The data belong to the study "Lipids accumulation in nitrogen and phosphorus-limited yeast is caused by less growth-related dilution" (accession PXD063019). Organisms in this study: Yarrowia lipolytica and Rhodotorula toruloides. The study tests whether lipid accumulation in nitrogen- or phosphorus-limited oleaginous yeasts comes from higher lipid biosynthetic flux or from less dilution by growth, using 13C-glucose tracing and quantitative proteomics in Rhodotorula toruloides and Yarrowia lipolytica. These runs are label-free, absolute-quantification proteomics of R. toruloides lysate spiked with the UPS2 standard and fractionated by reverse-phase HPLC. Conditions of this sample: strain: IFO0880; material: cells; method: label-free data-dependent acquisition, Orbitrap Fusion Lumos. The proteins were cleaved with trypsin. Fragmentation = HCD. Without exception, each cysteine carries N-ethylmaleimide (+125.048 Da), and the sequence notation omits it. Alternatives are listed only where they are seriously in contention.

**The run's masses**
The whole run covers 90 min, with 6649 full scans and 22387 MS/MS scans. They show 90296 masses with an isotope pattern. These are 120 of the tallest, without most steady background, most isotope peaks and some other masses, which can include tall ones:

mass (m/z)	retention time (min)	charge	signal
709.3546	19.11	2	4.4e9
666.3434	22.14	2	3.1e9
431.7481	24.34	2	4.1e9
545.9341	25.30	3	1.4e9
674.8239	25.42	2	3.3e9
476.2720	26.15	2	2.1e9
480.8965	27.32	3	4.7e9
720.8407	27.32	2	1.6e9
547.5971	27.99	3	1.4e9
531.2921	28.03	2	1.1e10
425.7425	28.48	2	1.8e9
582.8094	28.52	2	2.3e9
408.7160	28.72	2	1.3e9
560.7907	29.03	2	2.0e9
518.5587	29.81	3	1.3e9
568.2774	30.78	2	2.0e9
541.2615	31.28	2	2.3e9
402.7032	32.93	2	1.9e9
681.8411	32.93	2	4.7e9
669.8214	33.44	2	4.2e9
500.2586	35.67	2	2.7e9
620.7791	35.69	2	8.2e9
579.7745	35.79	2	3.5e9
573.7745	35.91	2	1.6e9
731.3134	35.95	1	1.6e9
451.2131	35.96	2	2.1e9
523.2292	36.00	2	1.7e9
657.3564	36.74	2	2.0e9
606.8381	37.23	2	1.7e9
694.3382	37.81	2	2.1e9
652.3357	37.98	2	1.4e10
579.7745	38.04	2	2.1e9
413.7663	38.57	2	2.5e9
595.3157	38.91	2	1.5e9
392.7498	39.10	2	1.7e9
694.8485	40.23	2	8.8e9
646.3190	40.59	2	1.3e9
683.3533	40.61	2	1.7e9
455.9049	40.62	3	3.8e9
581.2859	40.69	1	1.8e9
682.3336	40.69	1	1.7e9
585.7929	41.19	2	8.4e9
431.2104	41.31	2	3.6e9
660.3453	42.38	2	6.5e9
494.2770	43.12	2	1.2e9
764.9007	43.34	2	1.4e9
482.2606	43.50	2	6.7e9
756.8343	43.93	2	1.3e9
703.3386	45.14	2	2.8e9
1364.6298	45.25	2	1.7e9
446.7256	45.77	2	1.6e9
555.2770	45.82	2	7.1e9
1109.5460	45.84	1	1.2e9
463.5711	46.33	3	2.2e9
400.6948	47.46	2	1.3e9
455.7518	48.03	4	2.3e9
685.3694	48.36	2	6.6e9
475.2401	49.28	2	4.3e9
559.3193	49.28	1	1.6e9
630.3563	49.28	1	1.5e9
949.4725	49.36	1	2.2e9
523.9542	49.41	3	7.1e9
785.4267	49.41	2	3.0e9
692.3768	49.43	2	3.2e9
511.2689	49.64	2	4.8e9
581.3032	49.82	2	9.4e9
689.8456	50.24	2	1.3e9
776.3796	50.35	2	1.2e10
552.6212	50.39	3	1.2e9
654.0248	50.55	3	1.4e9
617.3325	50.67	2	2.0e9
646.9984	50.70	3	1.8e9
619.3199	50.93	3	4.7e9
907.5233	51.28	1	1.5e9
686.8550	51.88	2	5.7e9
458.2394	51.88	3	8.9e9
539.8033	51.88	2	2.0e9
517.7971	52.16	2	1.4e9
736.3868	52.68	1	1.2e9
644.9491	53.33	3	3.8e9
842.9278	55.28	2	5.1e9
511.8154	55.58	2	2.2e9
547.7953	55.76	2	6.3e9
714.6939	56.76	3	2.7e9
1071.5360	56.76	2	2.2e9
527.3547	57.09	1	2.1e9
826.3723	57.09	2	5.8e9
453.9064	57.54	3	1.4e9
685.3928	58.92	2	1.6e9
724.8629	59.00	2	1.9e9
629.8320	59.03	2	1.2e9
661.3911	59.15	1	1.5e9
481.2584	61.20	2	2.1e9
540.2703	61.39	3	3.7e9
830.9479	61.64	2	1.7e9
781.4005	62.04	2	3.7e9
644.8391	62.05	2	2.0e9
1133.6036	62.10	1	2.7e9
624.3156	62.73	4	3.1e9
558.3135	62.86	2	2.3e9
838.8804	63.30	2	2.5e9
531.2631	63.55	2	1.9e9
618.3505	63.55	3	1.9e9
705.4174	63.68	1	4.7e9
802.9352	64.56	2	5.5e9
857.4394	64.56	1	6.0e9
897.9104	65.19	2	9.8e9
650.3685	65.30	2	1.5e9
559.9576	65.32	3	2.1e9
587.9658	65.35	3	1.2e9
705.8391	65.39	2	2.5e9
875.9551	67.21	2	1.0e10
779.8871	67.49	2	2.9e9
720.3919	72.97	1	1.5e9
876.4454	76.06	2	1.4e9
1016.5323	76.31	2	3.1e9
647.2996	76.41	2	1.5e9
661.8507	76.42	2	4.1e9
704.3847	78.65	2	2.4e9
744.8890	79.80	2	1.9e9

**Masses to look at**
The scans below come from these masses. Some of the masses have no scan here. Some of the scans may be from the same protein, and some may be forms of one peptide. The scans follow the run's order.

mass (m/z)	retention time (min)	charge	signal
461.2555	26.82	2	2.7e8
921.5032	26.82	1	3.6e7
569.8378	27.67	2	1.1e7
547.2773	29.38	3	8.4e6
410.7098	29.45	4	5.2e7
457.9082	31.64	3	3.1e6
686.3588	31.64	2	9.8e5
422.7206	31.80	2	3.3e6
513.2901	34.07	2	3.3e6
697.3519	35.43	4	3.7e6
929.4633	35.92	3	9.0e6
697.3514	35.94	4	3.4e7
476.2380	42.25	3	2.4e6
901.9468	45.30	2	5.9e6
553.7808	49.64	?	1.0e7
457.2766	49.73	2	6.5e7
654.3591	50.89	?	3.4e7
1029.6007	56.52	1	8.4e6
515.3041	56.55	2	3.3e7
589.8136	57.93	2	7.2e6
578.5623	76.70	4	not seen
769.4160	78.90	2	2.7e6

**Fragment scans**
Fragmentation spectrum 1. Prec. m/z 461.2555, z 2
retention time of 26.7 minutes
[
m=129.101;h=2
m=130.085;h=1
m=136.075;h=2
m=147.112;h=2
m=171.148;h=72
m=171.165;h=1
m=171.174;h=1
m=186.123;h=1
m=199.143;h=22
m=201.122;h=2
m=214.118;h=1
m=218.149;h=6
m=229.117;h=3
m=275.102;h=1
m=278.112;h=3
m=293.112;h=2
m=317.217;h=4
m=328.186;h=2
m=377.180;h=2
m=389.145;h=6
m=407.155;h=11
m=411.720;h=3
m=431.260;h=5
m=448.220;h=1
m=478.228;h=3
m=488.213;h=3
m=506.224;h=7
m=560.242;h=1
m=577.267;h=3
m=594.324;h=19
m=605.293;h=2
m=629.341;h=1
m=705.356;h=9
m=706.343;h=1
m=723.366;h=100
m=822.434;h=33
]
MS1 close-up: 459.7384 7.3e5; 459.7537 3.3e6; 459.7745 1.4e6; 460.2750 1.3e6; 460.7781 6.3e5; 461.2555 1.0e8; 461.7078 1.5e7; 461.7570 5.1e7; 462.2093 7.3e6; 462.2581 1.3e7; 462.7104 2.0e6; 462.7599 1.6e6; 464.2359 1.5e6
Interpretation: VVEYNVAK
ID confidence: 99%
Competing matches: -
Source protein: GTP-binding protein ypt1 (RHTO0S_18e02498g, A0A061BNB7)
Identified fragments: 129.101 -> y1-H2O, 130.085 -> y1-NH3, 136.075 -> imm. Y, 147.112 -> y1, 171.148 -> a2, 186.123 -> internal-NV-CO, 199.143 -> b2, 201.122 -> y2-NH3, 214.118 -> internal-NV, 218.149 -> y2, 229.117 -> internal-VE, 275.102 -> internal-EY-H2O, 278.112 -> internal-YN, 293.112 -> internal-EY, 317.217 -> y3, 328.186 -> b3, 377.180 -> internal-YNV, 389.145 -> internal-EYN-H2O, 407.155 -> internal-EYN, 411.720 -> y7++, 431.260 -> y4, 448.220 -> internal-YNVA, 506.224 -> internal-VEYN, 594.324 -> y5, 605.293 -> b5, 705.356 -> y6-H2O, 706.343 -> y6-NH3, 723.366 -> y6, 822.434 -> y7

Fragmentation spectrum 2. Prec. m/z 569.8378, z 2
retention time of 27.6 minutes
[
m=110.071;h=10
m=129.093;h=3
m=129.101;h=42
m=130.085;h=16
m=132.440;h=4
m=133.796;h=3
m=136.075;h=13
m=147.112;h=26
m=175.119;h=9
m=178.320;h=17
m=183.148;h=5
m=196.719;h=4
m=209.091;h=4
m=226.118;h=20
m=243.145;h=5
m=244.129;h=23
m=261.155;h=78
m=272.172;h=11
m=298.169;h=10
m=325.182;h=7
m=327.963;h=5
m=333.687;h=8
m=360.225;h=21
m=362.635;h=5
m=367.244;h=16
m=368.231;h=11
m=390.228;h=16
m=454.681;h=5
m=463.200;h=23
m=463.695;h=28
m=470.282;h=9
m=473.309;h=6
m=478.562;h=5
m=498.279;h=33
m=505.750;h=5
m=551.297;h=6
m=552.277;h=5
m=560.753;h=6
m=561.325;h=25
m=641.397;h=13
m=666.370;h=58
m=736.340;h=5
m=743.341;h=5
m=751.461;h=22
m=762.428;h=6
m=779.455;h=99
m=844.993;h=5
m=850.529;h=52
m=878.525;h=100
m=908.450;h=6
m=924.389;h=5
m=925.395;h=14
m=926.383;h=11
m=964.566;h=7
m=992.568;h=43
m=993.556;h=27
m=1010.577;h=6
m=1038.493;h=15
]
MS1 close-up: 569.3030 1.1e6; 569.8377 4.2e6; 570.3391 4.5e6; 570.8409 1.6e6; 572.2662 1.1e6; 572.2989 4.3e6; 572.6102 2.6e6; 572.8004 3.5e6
Interpretation: RQNVPALVNK
ID confidence: 99%
Competing matches: -
Source protein: RHTO0S10e00254g1_1 (RHTO0S_10e00254g, A0A061BA68)
Identified fragments: 129.101 -> y1-H2O, 130.085 -> y1-NH3, 147.112 -> y1, 243.145 -> y2-H2O, 244.129 -> y2-NH3, 261.155 -> y2, 298.169 -> b5++, 333.687 -> b6++, 360.225 -> y3, 390.228 -> b7++, 470.282 -> a4, 473.309 -> y4, 498.279 -> b4, 561.325 -> parent-NH3++, 641.397 -> y6, 666.370 -> b6, 751.461 -> a7, 762.428 -> b7-NH3, 779.455 -> b7, 850.529 -> a8, 878.525 -> b8, 964.566 -> a9, 992.568 -> b9

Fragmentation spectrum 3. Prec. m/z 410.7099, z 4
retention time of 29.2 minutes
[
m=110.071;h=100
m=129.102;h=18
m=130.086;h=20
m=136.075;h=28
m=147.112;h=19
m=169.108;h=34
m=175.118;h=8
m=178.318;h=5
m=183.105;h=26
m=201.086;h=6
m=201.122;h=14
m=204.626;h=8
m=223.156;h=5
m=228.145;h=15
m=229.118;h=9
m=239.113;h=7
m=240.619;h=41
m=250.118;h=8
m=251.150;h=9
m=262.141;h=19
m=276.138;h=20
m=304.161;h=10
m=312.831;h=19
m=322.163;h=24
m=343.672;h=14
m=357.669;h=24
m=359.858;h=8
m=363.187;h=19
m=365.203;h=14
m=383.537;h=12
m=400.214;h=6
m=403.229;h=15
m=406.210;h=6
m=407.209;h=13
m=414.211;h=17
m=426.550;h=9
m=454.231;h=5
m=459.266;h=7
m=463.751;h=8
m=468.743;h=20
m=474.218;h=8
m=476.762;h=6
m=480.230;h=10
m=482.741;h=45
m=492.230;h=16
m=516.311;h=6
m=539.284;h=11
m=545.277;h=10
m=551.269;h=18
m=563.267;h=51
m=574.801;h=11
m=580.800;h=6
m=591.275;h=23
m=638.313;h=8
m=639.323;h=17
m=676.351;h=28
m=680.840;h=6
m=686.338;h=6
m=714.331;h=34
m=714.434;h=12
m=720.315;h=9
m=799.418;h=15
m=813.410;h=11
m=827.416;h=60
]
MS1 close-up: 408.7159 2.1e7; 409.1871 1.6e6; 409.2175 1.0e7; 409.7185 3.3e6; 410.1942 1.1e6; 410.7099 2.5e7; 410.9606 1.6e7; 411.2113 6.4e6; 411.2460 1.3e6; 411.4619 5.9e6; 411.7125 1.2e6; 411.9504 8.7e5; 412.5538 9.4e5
Interpretation: RAHDAYLHLAETDK
ID confidence: 99%
Competing matches: -
Source protein: histidinol-phosphate transaminase (FGENESH: predicted gene_3.420, A0A0K3CB42)
Identified fragments: 110.071 -> imm. H, 129.102 -> y1-H2O, 130.086 -> y1-NH3, 136.075 -> imm. Y, 147.112 -> y1, 183.105 -> b3++, 201.086 -> internal-AE, 223.156 -> internal-LH-CO, 228.145 -> b2, 240.619 -> b4++, 251.150 -> internal-LH, 262.141 -> y2, 276.138 -> b5++, 322.163 -> b8+++, 357.669 -> b6++, 359.858 -> b9+++, 363.187 -> y3, 365.203 -> b3, 383.537 -> b10+++, 406.210 -> parent-H2O++++, 407.209 -> y7++, 414.211 -> b7++, 426.550 -> b11+++, 463.751 -> y8++, 474.218 -> y4-H2O, 480.230 -> b4, 482.741 -> b8++, 492.230 -> y4, 539.284 -> b9++, 545.277 -> y9++, 551.269 -> b5, 563.267 -> y5, 574.801 -> b10++, 580.800 -> y10++, 638.313 -> y11++, 639.323 -> b11++, 676.351 -> y6, 680.840 -> b12-H2O++, 686.338 -> a6, 714.331 -> b6, 799.418 -> a7, 813.410 -> y7, 827.416 -> b7

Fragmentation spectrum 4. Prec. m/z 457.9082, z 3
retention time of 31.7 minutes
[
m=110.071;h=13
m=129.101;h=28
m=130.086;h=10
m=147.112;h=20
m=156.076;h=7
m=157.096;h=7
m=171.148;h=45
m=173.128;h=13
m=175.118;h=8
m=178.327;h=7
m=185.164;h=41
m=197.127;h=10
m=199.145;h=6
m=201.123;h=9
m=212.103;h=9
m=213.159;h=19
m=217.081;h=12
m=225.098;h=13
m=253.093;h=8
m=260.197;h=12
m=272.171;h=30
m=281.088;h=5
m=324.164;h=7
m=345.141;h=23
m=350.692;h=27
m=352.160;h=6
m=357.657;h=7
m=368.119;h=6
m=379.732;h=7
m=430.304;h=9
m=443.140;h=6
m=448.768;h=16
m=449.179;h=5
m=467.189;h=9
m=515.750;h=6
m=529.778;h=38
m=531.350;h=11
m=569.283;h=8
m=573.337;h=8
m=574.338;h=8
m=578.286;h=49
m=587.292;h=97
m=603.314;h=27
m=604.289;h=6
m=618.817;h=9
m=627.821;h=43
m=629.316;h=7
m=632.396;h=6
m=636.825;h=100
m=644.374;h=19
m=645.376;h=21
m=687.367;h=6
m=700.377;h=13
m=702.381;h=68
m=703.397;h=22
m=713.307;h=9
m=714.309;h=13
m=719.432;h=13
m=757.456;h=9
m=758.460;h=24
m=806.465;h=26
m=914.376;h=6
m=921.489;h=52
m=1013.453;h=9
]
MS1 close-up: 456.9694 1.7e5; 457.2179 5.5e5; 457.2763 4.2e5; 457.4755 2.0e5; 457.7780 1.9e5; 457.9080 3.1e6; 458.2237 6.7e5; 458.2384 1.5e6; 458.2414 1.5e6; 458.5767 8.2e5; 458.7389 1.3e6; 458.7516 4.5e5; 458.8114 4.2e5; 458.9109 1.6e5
Interpretation: VVDHDSSTTGLIK
ID confidence: 99%
Competing matches: -
Source protein: Glucose-6-phosphate isomerase (AAT19DRAFT_9589, A0A2T0A2N0)
Identified fragments: 110.071 -> imm. H, 129.101 -> y1-H2O, 130.086 -> y1-NH3, 147.112 -> y1, 171.148 -> a2, 199.145 -> b2, 225.098 -> internal-DH-CO, 253.093 -> internal-DH, 260.197 -> y2, 352.160 -> internal-VDH, 368.119 -> internal-DHD, 430.304 -> y4, 467.189 -> internal-VDHD, 529.778 -> y10++, 531.350 -> y5, 578.286 -> y11-H2O++, 587.292 -> y11++, 627.821 -> y12-H2O++, 632.396 -> y6, 636.825 -> y12++, 719.432 -> y7, 806.465 -> y8, 921.489 -> y9

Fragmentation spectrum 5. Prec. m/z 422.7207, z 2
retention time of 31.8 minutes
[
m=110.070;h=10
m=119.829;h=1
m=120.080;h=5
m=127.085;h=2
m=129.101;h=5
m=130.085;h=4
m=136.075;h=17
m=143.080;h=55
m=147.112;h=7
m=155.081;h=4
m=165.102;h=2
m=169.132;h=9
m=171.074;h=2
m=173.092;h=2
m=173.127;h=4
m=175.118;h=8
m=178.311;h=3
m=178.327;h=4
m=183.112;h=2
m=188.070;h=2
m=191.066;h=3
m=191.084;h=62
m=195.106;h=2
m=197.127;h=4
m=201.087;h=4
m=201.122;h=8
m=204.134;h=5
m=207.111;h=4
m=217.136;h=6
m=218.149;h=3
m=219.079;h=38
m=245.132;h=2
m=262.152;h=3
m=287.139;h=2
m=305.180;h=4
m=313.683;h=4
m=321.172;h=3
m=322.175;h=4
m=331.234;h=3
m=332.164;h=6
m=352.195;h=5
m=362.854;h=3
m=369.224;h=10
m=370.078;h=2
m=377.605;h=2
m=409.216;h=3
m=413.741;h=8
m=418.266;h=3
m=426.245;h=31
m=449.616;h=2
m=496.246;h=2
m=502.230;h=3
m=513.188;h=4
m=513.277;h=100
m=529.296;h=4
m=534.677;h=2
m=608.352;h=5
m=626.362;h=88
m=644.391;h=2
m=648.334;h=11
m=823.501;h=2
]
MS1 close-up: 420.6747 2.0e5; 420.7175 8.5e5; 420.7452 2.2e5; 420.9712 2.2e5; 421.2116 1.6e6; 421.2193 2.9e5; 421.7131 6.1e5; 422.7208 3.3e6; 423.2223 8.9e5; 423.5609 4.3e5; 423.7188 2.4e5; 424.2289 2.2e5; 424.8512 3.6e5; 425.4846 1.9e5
Interpretation: SMLSGPPR
ID confidence: 99%
Competing matches: -
Source protein: Histone deacetylation protein Rxt3-domain containing protein (AAT19DRAFT_16766, A0A2T0A499)
Identified fragments: 127.085 -> internal-GP-CO, 155.081 -> internal-GP, 173.127 -> internal-LS-CO, 175.118 -> y1, 183.112 -> internal-LS-H2O, 191.084 -> a2, 201.122 -> internal-LS, 217.136 -> internal-ML-CO, 219.079 -> b2, 245.132 -> internal-ML, 313.683 -> y6++, 332.164 -> b3, 352.195 -> y3-NH3, 369.224 -> y3, 409.216 -> y4-NH3, 426.245 -> y4, 496.246 -> y5-NH3, 513.277 -> y5, 608.352 -> y6-H2O, 626.362 -> y6

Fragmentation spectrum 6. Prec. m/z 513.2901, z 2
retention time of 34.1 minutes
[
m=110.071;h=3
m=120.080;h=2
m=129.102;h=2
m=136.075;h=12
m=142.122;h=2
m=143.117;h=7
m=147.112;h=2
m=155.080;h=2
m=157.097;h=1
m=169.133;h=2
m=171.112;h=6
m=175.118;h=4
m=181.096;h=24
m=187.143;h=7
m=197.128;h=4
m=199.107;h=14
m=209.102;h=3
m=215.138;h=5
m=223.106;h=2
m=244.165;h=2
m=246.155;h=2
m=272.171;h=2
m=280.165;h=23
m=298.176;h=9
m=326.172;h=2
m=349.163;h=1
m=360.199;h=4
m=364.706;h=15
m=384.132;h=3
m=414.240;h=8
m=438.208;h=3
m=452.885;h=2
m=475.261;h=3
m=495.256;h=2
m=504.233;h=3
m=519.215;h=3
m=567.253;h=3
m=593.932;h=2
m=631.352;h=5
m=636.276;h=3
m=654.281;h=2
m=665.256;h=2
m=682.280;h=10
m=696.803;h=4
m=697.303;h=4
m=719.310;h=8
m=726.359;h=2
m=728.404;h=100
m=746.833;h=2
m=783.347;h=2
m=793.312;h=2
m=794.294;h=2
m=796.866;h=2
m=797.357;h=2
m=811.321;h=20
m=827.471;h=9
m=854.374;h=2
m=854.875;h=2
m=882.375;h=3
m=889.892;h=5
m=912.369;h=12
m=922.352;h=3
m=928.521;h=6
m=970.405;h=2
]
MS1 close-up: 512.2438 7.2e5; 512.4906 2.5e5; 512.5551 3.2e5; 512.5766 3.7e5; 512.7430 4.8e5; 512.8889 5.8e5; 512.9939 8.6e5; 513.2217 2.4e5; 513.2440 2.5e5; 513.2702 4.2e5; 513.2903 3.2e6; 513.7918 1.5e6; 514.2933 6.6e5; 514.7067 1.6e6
Interpretation: PTVPGVATGAR
ID confidence: 99%
Competing matches: -
Source protein: Histone deacetylation protein Rxt3-domain containing protein (AAT19DRAFT_16766, A0A2T0A499)
Identified fragments: 129.102 -> internal-GV-CO, 155.080 -> internal-PG, 157.097 -> internal-GV, 169.133 -> internal-VP-CO, 171.112 -> a2, 175.118 -> y1, 181.096 -> b2-H2O, 197.128 -> internal-VP, 199.107 -> b2, 246.155 -> y2, 280.165 -> b3-H2O, 298.176 -> b3, 364.706 -> y8++, 414.240 -> y9++, 475.261 -> y5, 631.352 -> y7, 728.404 -> y8, 827.471 -> y9, 928.521 -> y10

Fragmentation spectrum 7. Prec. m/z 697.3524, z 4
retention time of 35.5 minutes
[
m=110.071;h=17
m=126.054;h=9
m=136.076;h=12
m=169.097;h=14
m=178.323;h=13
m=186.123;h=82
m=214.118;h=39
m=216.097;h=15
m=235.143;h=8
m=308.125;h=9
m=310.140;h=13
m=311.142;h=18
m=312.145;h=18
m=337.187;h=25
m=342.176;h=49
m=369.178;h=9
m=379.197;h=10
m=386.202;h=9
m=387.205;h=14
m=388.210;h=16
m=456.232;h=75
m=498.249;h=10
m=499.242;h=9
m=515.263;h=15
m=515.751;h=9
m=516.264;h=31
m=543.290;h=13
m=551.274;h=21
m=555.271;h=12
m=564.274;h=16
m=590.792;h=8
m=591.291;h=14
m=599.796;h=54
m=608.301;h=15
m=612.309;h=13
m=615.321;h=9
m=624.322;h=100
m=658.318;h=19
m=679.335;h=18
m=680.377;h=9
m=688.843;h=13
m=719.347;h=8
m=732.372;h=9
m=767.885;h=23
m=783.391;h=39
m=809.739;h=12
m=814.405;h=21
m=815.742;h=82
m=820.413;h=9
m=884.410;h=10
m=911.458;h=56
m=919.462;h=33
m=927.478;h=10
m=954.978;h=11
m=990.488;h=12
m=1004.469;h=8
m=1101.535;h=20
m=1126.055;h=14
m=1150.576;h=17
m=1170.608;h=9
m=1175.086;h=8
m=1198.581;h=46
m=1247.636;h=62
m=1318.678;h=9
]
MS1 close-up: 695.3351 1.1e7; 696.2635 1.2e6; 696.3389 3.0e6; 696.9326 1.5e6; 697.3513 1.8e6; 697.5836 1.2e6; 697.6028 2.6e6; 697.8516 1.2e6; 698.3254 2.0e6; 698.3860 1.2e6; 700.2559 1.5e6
Interpretation: NVQPPPSSAAPTPSHAPPAAPGVN(deam)GHTTK
ID confidence: 98%
Competing matches: -
Source protein: Histone deacetylation protein Rxt3-domain containing protein (AAT19DRAFT_16766, A0A2T0A499)
Identified fragments: 110.071 -> imm. H, 169.097 -> internal-AP, 186.123 -> a2, 214.118 -> b2, 337.187 -> internal-APPA, 342.176 -> b3, 369.178 -> internal-PPSS, 379.197 -> y7++, 456.232 -> y9++, 543.290 -> y5, 591.291 -> internal-PTPSHA, 615.321 -> b6-H2O, 624.322 -> y13++, 658.318 -> y6, 783.391 -> y25+++, 814.405 -> y8, 815.742 -> y26+++, 820.413 -> y17++, 911.458 -> y9, 919.462 -> y19++, 954.978 -> y20++, 990.488 -> y21++, 1126.055 -> y24++, 1150.576 -> y12, 1247.636 -> y13, 1318.678 -> y14

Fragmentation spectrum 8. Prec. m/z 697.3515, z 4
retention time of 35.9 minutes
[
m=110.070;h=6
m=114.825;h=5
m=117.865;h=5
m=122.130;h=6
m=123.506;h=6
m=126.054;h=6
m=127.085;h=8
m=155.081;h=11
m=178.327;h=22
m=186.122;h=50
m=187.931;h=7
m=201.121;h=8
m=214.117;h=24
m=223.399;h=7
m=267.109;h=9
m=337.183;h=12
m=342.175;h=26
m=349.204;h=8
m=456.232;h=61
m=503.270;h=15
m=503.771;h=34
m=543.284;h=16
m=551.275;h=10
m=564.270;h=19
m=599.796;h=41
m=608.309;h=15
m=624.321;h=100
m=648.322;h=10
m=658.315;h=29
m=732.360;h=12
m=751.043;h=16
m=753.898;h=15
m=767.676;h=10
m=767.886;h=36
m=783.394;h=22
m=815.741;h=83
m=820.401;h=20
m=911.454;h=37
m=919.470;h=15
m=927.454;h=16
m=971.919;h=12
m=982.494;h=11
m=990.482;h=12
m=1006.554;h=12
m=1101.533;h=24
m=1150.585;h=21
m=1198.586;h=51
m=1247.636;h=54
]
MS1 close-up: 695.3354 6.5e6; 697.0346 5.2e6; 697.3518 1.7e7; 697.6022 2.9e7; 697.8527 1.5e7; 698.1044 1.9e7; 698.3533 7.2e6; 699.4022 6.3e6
Same precursor as scan 7 and at about the same time. The peaks in common include that scan's y12, y13, y13++, y17++, y19++, y21++, y25+++ and y26+++.
Interpretation: NVQPPPSSAAPTPSHAPPAAPGVN(deam)GHTTK
ID confidence: 98%
Competing matches: -
Source protein: Histone deacetylation protein Rxt3-domain containing protein (AAT19DRAFT_16766, A0A2T0A499)
Identified fragments: 110.070 -> imm. H, 127.085 -> internal-PG-CO, 155.081 -> internal-PG, 186.122 -> a2, 214.117 -> b2, 342.175 -> b3, 349.204 -> y3, 456.232 -> y9++, 543.284 -> y5, 624.321 -> y13++, 658.315 -> y6, 751.043 -> y24+++, 783.394 -> y25+++, 815.741 -> y26+++, 820.401 -> y17++, 911.454 -> y9, 919.470 -> y19++, 982.494 -> y10, 990.482 -> y21++, 1150.585 -> y12, 1247.636 -> y13

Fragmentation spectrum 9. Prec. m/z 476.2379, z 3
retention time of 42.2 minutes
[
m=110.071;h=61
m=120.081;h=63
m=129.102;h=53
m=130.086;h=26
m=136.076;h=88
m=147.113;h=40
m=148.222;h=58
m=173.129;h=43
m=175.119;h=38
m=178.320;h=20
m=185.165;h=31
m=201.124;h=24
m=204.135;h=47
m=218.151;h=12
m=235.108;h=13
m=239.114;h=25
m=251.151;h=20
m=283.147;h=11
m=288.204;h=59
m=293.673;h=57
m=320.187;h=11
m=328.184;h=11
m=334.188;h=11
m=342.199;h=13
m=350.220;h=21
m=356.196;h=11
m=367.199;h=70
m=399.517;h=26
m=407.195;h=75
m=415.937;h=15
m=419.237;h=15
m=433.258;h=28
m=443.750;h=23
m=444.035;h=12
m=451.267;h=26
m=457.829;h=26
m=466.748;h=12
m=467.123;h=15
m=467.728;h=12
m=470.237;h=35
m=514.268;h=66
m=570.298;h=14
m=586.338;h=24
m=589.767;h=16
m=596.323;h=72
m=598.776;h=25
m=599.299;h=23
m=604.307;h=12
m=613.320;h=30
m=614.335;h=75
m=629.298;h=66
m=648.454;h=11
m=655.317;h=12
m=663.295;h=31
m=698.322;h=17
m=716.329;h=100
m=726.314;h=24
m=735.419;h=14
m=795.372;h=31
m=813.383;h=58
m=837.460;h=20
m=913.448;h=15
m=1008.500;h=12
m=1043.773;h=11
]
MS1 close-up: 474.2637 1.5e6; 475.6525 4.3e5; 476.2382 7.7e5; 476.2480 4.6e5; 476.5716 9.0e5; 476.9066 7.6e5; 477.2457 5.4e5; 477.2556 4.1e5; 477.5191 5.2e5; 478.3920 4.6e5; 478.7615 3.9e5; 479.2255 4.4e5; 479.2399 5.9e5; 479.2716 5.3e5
Interpretation: VLHTYPSDFYGK
ID confidence: 99%
Competing matches: -
Source protein: Riboflavin kinase (RHTO0S_35e00122g, A0A061BIG6)
Identified fragments: 110.071 -> imm. H, 120.081 -> imm. F, 129.102 -> y1-H2O, 130.086 -> y1-NH3, 136.076 -> imm. Y, 147.113 -> y1, 185.165 -> a2, 204.135 -> y2, 239.114 -> internal-HT, 251.151 -> internal-LH, 350.220 -> b3, 356.196 -> b6++, 367.199 -> y3, 407.195 -> y7++, 433.258 -> b4-H2O, 451.267 -> b4, 470.237 -> parent-H2O+++, 514.268 -> y4, 586.338 -> a5, 596.323 -> b5-H2O, 598.776 -> y10-H2O++, 614.335 -> b5, 629.298 -> y5, 655.317 -> y11-H2O++, 698.322 -> y6-H2O, 716.329 -> y6, 795.372 -> y7-H2O, 813.383 -> y7, 913.448 -> b8

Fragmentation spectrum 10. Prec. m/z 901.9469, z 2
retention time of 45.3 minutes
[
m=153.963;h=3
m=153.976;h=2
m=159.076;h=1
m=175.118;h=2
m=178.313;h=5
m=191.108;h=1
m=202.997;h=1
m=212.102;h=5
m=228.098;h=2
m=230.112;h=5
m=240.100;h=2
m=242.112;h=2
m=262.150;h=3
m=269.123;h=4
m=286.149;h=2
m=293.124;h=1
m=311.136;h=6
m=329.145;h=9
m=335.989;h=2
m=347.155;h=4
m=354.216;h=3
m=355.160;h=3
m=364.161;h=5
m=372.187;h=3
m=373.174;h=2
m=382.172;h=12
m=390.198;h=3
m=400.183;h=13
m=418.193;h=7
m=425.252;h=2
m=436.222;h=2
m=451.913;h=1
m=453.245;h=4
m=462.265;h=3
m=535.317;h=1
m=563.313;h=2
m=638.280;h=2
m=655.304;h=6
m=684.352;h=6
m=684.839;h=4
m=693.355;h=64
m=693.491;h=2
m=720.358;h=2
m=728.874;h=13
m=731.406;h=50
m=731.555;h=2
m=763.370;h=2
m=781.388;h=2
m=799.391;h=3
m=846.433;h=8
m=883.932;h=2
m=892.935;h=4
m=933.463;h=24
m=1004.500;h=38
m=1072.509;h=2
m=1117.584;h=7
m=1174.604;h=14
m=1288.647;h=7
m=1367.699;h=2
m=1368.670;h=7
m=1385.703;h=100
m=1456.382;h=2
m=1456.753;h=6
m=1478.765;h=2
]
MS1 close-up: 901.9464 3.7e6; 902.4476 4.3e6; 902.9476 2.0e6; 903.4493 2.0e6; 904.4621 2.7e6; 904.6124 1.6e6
Interpretation: ASSTAPNGLASDPATSLSR
ID confidence: 99%
Competing matches: -
Source protein: non-specific serine/threonine protein kinase (FGENESH: predicted gene_9.472, A0A0K3CLD7)
Identified fragments: 159.076 -> b2, 175.118 -> y1, 212.102 -> internal-PN, 228.098 -> b3-H2O, 262.150 -> y2, 269.123 -> internal-PNG, 329.145 -> b4-H2O, 347.155 -> b4, 390.198 -> a5, 400.183 -> b5-H2O, 418.193 -> b5, 453.245 -> internal-PNGLA, 462.265 -> y4, 563.313 -> y5, 684.352 -> y14-H2O++, 684.839 -> y14-NH3++, 693.355 -> y14++, 720.358 -> y15-NH3++, 728.874 -> y15++, 731.406 -> y7, 781.388 -> b9-H2O, 799.391 -> b9, 846.433 -> y8, 892.935 -> parent-H2O++, 933.463 -> y9, 1004.500 -> y10, 1117.584 -> y11, 1174.604 -> y12, 1288.647 -> y13, 1367.699 -> y14-H2O, 1368.670 -> y14-NH3, 1385.703 -> y14, 1456.753 -> y15

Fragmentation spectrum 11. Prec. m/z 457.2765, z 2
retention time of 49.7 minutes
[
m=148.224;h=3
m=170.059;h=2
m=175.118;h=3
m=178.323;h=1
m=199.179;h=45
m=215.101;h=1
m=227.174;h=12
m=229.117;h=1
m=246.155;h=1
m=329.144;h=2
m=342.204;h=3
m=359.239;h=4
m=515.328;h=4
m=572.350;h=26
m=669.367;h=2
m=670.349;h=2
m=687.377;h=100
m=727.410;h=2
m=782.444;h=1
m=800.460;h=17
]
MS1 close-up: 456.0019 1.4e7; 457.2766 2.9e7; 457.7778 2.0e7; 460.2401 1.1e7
Interpretation: LLDGGVLAR
ID confidence: 99%
Competing matches: -
Source protein: Histone deacetylation protein Rxt3-domain containing protein (AAT19DRAFT_16766, A0A2T0A499)
Identified fragments: 175.118 -> y1, 199.179 -> a2, 227.174 -> b2, 229.117 -> internal-LD, 246.155 -> y2, 329.144 -> internal-DGGV, 342.204 -> b3, 359.239 -> y3, 515.328 -> y5, 572.350 -> y6, 669.367 -> y7-H2O, 670.349 -> y7-NH3, 687.377 -> y7, 782.444 -> y8-H2O, 800.460 -> y8

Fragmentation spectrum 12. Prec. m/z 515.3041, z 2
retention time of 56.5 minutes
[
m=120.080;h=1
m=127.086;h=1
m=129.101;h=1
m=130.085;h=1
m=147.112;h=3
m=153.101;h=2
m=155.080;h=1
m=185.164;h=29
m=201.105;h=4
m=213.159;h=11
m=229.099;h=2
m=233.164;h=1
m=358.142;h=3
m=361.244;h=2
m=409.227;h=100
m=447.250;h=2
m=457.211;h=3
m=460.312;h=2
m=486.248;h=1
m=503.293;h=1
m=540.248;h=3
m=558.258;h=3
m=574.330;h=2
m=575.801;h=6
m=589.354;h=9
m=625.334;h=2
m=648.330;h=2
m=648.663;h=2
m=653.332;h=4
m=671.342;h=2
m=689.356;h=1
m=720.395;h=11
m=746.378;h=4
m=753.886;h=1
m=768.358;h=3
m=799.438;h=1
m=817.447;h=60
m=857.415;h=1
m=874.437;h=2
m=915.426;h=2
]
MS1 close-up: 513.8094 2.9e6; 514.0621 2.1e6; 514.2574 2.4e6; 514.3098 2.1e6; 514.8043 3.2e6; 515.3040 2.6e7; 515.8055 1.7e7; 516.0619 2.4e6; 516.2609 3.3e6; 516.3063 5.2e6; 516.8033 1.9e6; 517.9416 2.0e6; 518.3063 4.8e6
Interpretation: IVPMEVTIK
ID confidence: 99%
Competing matches: -
Source protein: Uridylate kinase (FGENESH: predicted gene_3.385, A0A0K3CB05)
Identified fragments: 129.101 -> y1-H2O, 130.085 -> y1-NH3, 147.112 -> y1, 185.164 -> a2, 201.105 -> internal-PM-CO, 213.159 -> b2, 229.099 -> internal-PM, 358.142 -> internal-PME, 361.244 -> y3, 409.227 -> y7++, 457.211 -> internal-VPME, 460.312 -> y4, 558.258 -> internal-PMEVT, 589.354 -> y5, 671.342 -> internal-PMEVTI, 720.395 -> y6, 799.438 -> y7-H2O, 817.447 -> y7

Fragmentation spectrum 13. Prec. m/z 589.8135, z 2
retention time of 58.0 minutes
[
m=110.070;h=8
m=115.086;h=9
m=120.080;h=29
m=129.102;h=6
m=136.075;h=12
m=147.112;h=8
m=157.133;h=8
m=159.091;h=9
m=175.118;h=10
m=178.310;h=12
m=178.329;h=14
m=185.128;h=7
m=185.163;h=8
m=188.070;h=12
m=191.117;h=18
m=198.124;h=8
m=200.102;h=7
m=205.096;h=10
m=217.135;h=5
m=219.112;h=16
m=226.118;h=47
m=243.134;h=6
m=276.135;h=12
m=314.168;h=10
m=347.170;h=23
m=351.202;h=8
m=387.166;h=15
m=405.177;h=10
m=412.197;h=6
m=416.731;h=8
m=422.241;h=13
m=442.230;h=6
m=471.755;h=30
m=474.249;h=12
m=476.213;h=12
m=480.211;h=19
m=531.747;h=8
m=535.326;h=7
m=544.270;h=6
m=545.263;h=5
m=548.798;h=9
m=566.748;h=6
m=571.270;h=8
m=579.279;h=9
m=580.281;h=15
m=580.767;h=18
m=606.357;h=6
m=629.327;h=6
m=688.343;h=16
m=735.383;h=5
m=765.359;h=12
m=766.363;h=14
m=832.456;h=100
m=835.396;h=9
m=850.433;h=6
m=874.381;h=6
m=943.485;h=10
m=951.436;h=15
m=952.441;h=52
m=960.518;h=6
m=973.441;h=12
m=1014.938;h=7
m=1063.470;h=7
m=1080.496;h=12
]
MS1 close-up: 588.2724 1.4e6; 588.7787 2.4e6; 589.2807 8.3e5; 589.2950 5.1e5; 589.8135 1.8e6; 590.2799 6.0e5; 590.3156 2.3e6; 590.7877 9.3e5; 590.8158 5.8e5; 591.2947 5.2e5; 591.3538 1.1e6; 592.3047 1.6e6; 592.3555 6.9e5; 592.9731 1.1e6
Interpretation: FAQPEALAFGK
ID confidence: 99%
Competing matches: -
Source protein: Glucose-6-phosphate isomerase (AAT19DRAFT_9589, A0A2T0A2N0)
Identified fragments: 120.080 -> imm. F, 129.102 -> y1-H2O, 147.112 -> y1, 191.117 -> a2, 219.112 -> b2, 276.135 -> internal-AFG, 314.168 -> internal-EAL, 347.170 -> b3, 351.202 -> y3, 416.731 -> y8++, 422.241 -> y4, 471.755 -> y9-H2O++, 535.326 -> y5, 606.357 -> y6, 629.327 -> internal-PEALAF, 832.456 -> y8, 943.485 -> y9-NH3, 960.518 -> y9

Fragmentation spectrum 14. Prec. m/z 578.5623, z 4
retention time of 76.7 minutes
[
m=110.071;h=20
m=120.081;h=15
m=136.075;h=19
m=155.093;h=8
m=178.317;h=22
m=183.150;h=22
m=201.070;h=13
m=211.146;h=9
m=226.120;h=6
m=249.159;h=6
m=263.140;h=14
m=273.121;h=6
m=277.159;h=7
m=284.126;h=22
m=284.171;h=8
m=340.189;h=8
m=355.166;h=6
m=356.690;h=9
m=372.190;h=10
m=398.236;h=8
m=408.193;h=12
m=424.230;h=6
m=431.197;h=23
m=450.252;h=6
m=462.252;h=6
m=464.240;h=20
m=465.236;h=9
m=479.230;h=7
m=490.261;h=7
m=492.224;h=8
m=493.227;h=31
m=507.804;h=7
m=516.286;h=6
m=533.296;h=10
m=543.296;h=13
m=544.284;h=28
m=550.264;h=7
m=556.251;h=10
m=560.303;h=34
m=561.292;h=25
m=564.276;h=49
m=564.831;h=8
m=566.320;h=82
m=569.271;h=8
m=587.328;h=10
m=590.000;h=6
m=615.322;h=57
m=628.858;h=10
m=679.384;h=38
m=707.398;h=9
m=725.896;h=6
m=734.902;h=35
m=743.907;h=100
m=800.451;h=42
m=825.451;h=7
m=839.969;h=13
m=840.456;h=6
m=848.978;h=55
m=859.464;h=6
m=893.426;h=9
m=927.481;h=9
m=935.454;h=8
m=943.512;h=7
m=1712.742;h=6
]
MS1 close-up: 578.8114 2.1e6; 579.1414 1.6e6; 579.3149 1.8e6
Interpretation: PADFLAPIETQNPIRGGLHHK
ID confidence: 99%
Competing matches: -
Source protein: Glucose-6-phosphate isomerase (AAT19DRAFT_9589, A0A2T0A2N0)
Identified fragments: 110.071 -> imm. H, 120.081 -> imm. F, 183.150 -> internal-PI-CO, 211.146 -> internal-PI, 284.126 -> b3, 284.171 -> y2, 340.189 -> internal-PIE, 431.197 -> b4, 507.804 -> y9++, 516.286 -> a5, 544.284 -> b5, 564.831 -> y10++, 566.320 -> y15+++, 587.328 -> a6, 590.000 -> y16+++, 615.322 -> b6, 628.858 -> y11++, 679.384 -> y12++, 734.902 -> y13-H2O++, 743.907 -> y13++, 800.451 -> y14++, 825.451 -> b8, 839.969 -> y15-H2O++, 840.456 -> y15-NH3++, 848.978 -> y15++

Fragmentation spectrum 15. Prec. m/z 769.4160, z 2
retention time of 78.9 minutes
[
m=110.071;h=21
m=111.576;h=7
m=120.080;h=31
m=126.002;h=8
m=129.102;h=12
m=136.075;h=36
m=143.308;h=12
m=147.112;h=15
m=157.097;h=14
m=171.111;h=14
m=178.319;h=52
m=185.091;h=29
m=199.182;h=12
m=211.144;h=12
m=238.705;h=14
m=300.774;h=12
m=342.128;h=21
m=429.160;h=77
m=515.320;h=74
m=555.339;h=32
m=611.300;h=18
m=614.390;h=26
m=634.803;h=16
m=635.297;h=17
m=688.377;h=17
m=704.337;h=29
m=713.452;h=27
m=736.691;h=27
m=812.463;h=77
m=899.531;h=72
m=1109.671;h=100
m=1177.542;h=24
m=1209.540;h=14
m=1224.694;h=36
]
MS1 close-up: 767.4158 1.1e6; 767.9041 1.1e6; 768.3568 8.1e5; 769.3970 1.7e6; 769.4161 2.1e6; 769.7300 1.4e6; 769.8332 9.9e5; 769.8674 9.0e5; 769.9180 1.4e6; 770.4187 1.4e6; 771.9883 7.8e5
Interpretation: SPEDPIWVVPISAK
ID confidence: 99%
Competing matches: -
Source protein: RHTO0S10e00254g1_1 (RHTO0S_10e00254g, A0A061BA68)
Identified fragments: 129.102 -> y1-H2O, 147.112 -> y1, 157.097 -> a2, 185.091 -> b2, 211.144 -> internal-PI, 342.128 -> internal-PED, 429.160 -> b4, 515.320 -> y5, 555.339 -> y10++, 614.390 -> y6, 713.452 -> y7, 899.531 -> y8, 1109.671 -> y10, 1224.694 -> y11

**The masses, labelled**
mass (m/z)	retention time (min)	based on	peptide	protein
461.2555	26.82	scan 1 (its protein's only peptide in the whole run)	VVEYNVAK	GTP-binding protein ypt1 (A0A061BNB7) (rests on one peptide)
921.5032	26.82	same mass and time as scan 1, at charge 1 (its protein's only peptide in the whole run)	VVEYNVAK	GTP-binding protein ypt1 (A0A061BNB7) (rests on one peptide)
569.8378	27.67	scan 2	RQNVPALVNK	RHTO0S10e00254g1_1 (A0A061BA68)
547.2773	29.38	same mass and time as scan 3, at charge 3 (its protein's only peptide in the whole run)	RAHDAYLHLAETDK	histidinol-phosphate transaminase (A0A0K3CB42) (rests on one peptide)
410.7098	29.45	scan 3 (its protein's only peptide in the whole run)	RAHDAYLHLAETDK	histidinol-phosphate transaminase (A0A0K3CB42) (rests on one peptide)
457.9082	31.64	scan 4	VVDHDSSTTGLIK	Glucose-6-phosphate isomerase (A0A2T0A2N0)
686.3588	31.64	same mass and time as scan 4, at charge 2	VVDHDSSTTGLIK	Glucose-6-phosphate isomerase (A0A2T0A2N0)
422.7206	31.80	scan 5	SMLSGPPR	Histone deacetylation protein Rxt3-domain containing protein (A0A2T0A499)
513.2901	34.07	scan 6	PTVPGVATGAR	Histone deacetylation protein Rxt3-domain containing protein (A0A2T0A499)
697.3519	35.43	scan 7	NVQPPPSSAAPTPSHAPPAAPGVN(deam)GHTTK	Histone deacetylation protein Rxt3-domain containing protein (A0A2T0A499)
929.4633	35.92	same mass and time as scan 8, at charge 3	NVQPPPSSAAPTPSHAPPAAPGVN(deam)GHTTK	Histone deacetylation protein Rxt3-domain containing protein (A0A2T0A499)
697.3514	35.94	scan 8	NVQPPPSSAAPTPSHAPPAAPGVN(deam)GHTTK	Histone deacetylation protein Rxt3-domain containing protein (A0A2T0A499)
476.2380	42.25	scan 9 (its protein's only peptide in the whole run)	VLHTYPSDFYGK	Riboflavin kinase (A0A061BIG6) (rests on one peptide)
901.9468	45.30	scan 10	ASSTAPNGLASDPATSLSR	non-specific serine/threonine protein kinase (A0A0K3CLD7)
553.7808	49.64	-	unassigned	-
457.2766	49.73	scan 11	LLDGGVLAR	Histone deacetylation protein Rxt3-domain containing protein (A0A2T0A499)
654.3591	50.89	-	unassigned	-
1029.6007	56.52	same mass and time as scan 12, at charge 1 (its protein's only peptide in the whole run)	IVPMEVTIK	Uridylate kinase (A0A0K3CB05) (rests on one peptide)
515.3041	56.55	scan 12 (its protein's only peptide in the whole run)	IVPMEVTIK	Uridylate kinase (A0A0K3CB05) (rests on one peptide)
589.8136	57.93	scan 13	FAQPEALAFGK	Glucose-6-phosphate isomerase (A0A2T0A2N0)
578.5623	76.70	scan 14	PADFLAPIETQNPIRGGLHHK	Glucose-6-phosphate isomerase (A0A2T0A2N0)
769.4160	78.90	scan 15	SPEDPIWVVPISAK	RHTO0S10e00254g1_1 (A0A061BA68)

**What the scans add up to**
- Scans 2 and 15: 2 peptides of RHTO0S10e00254g1_1 (RHTO0S_10e00254g, A0A061BA68). These scans cover residues 601-614 and 616-625 of its 658 residues.
- Scans 4, 13 and 14: 3 peptides of Glucose-6-phosphate isomerase (AAT19DRAFT_9589, A0A2T0A2N0). These scans cover residues 405-425, 432-442 and 533-545 of its 551 residues.
- Scans 5, 6, 7, 8 and 11: 4 peptides of Histone deacetylation protein Rxt3-domain containing protein (AAT19DRAFT_16766, A0A2T0A499). These scans cover residues 241-248, 422-432, 550-578 and 665-673 of its 1006 residues.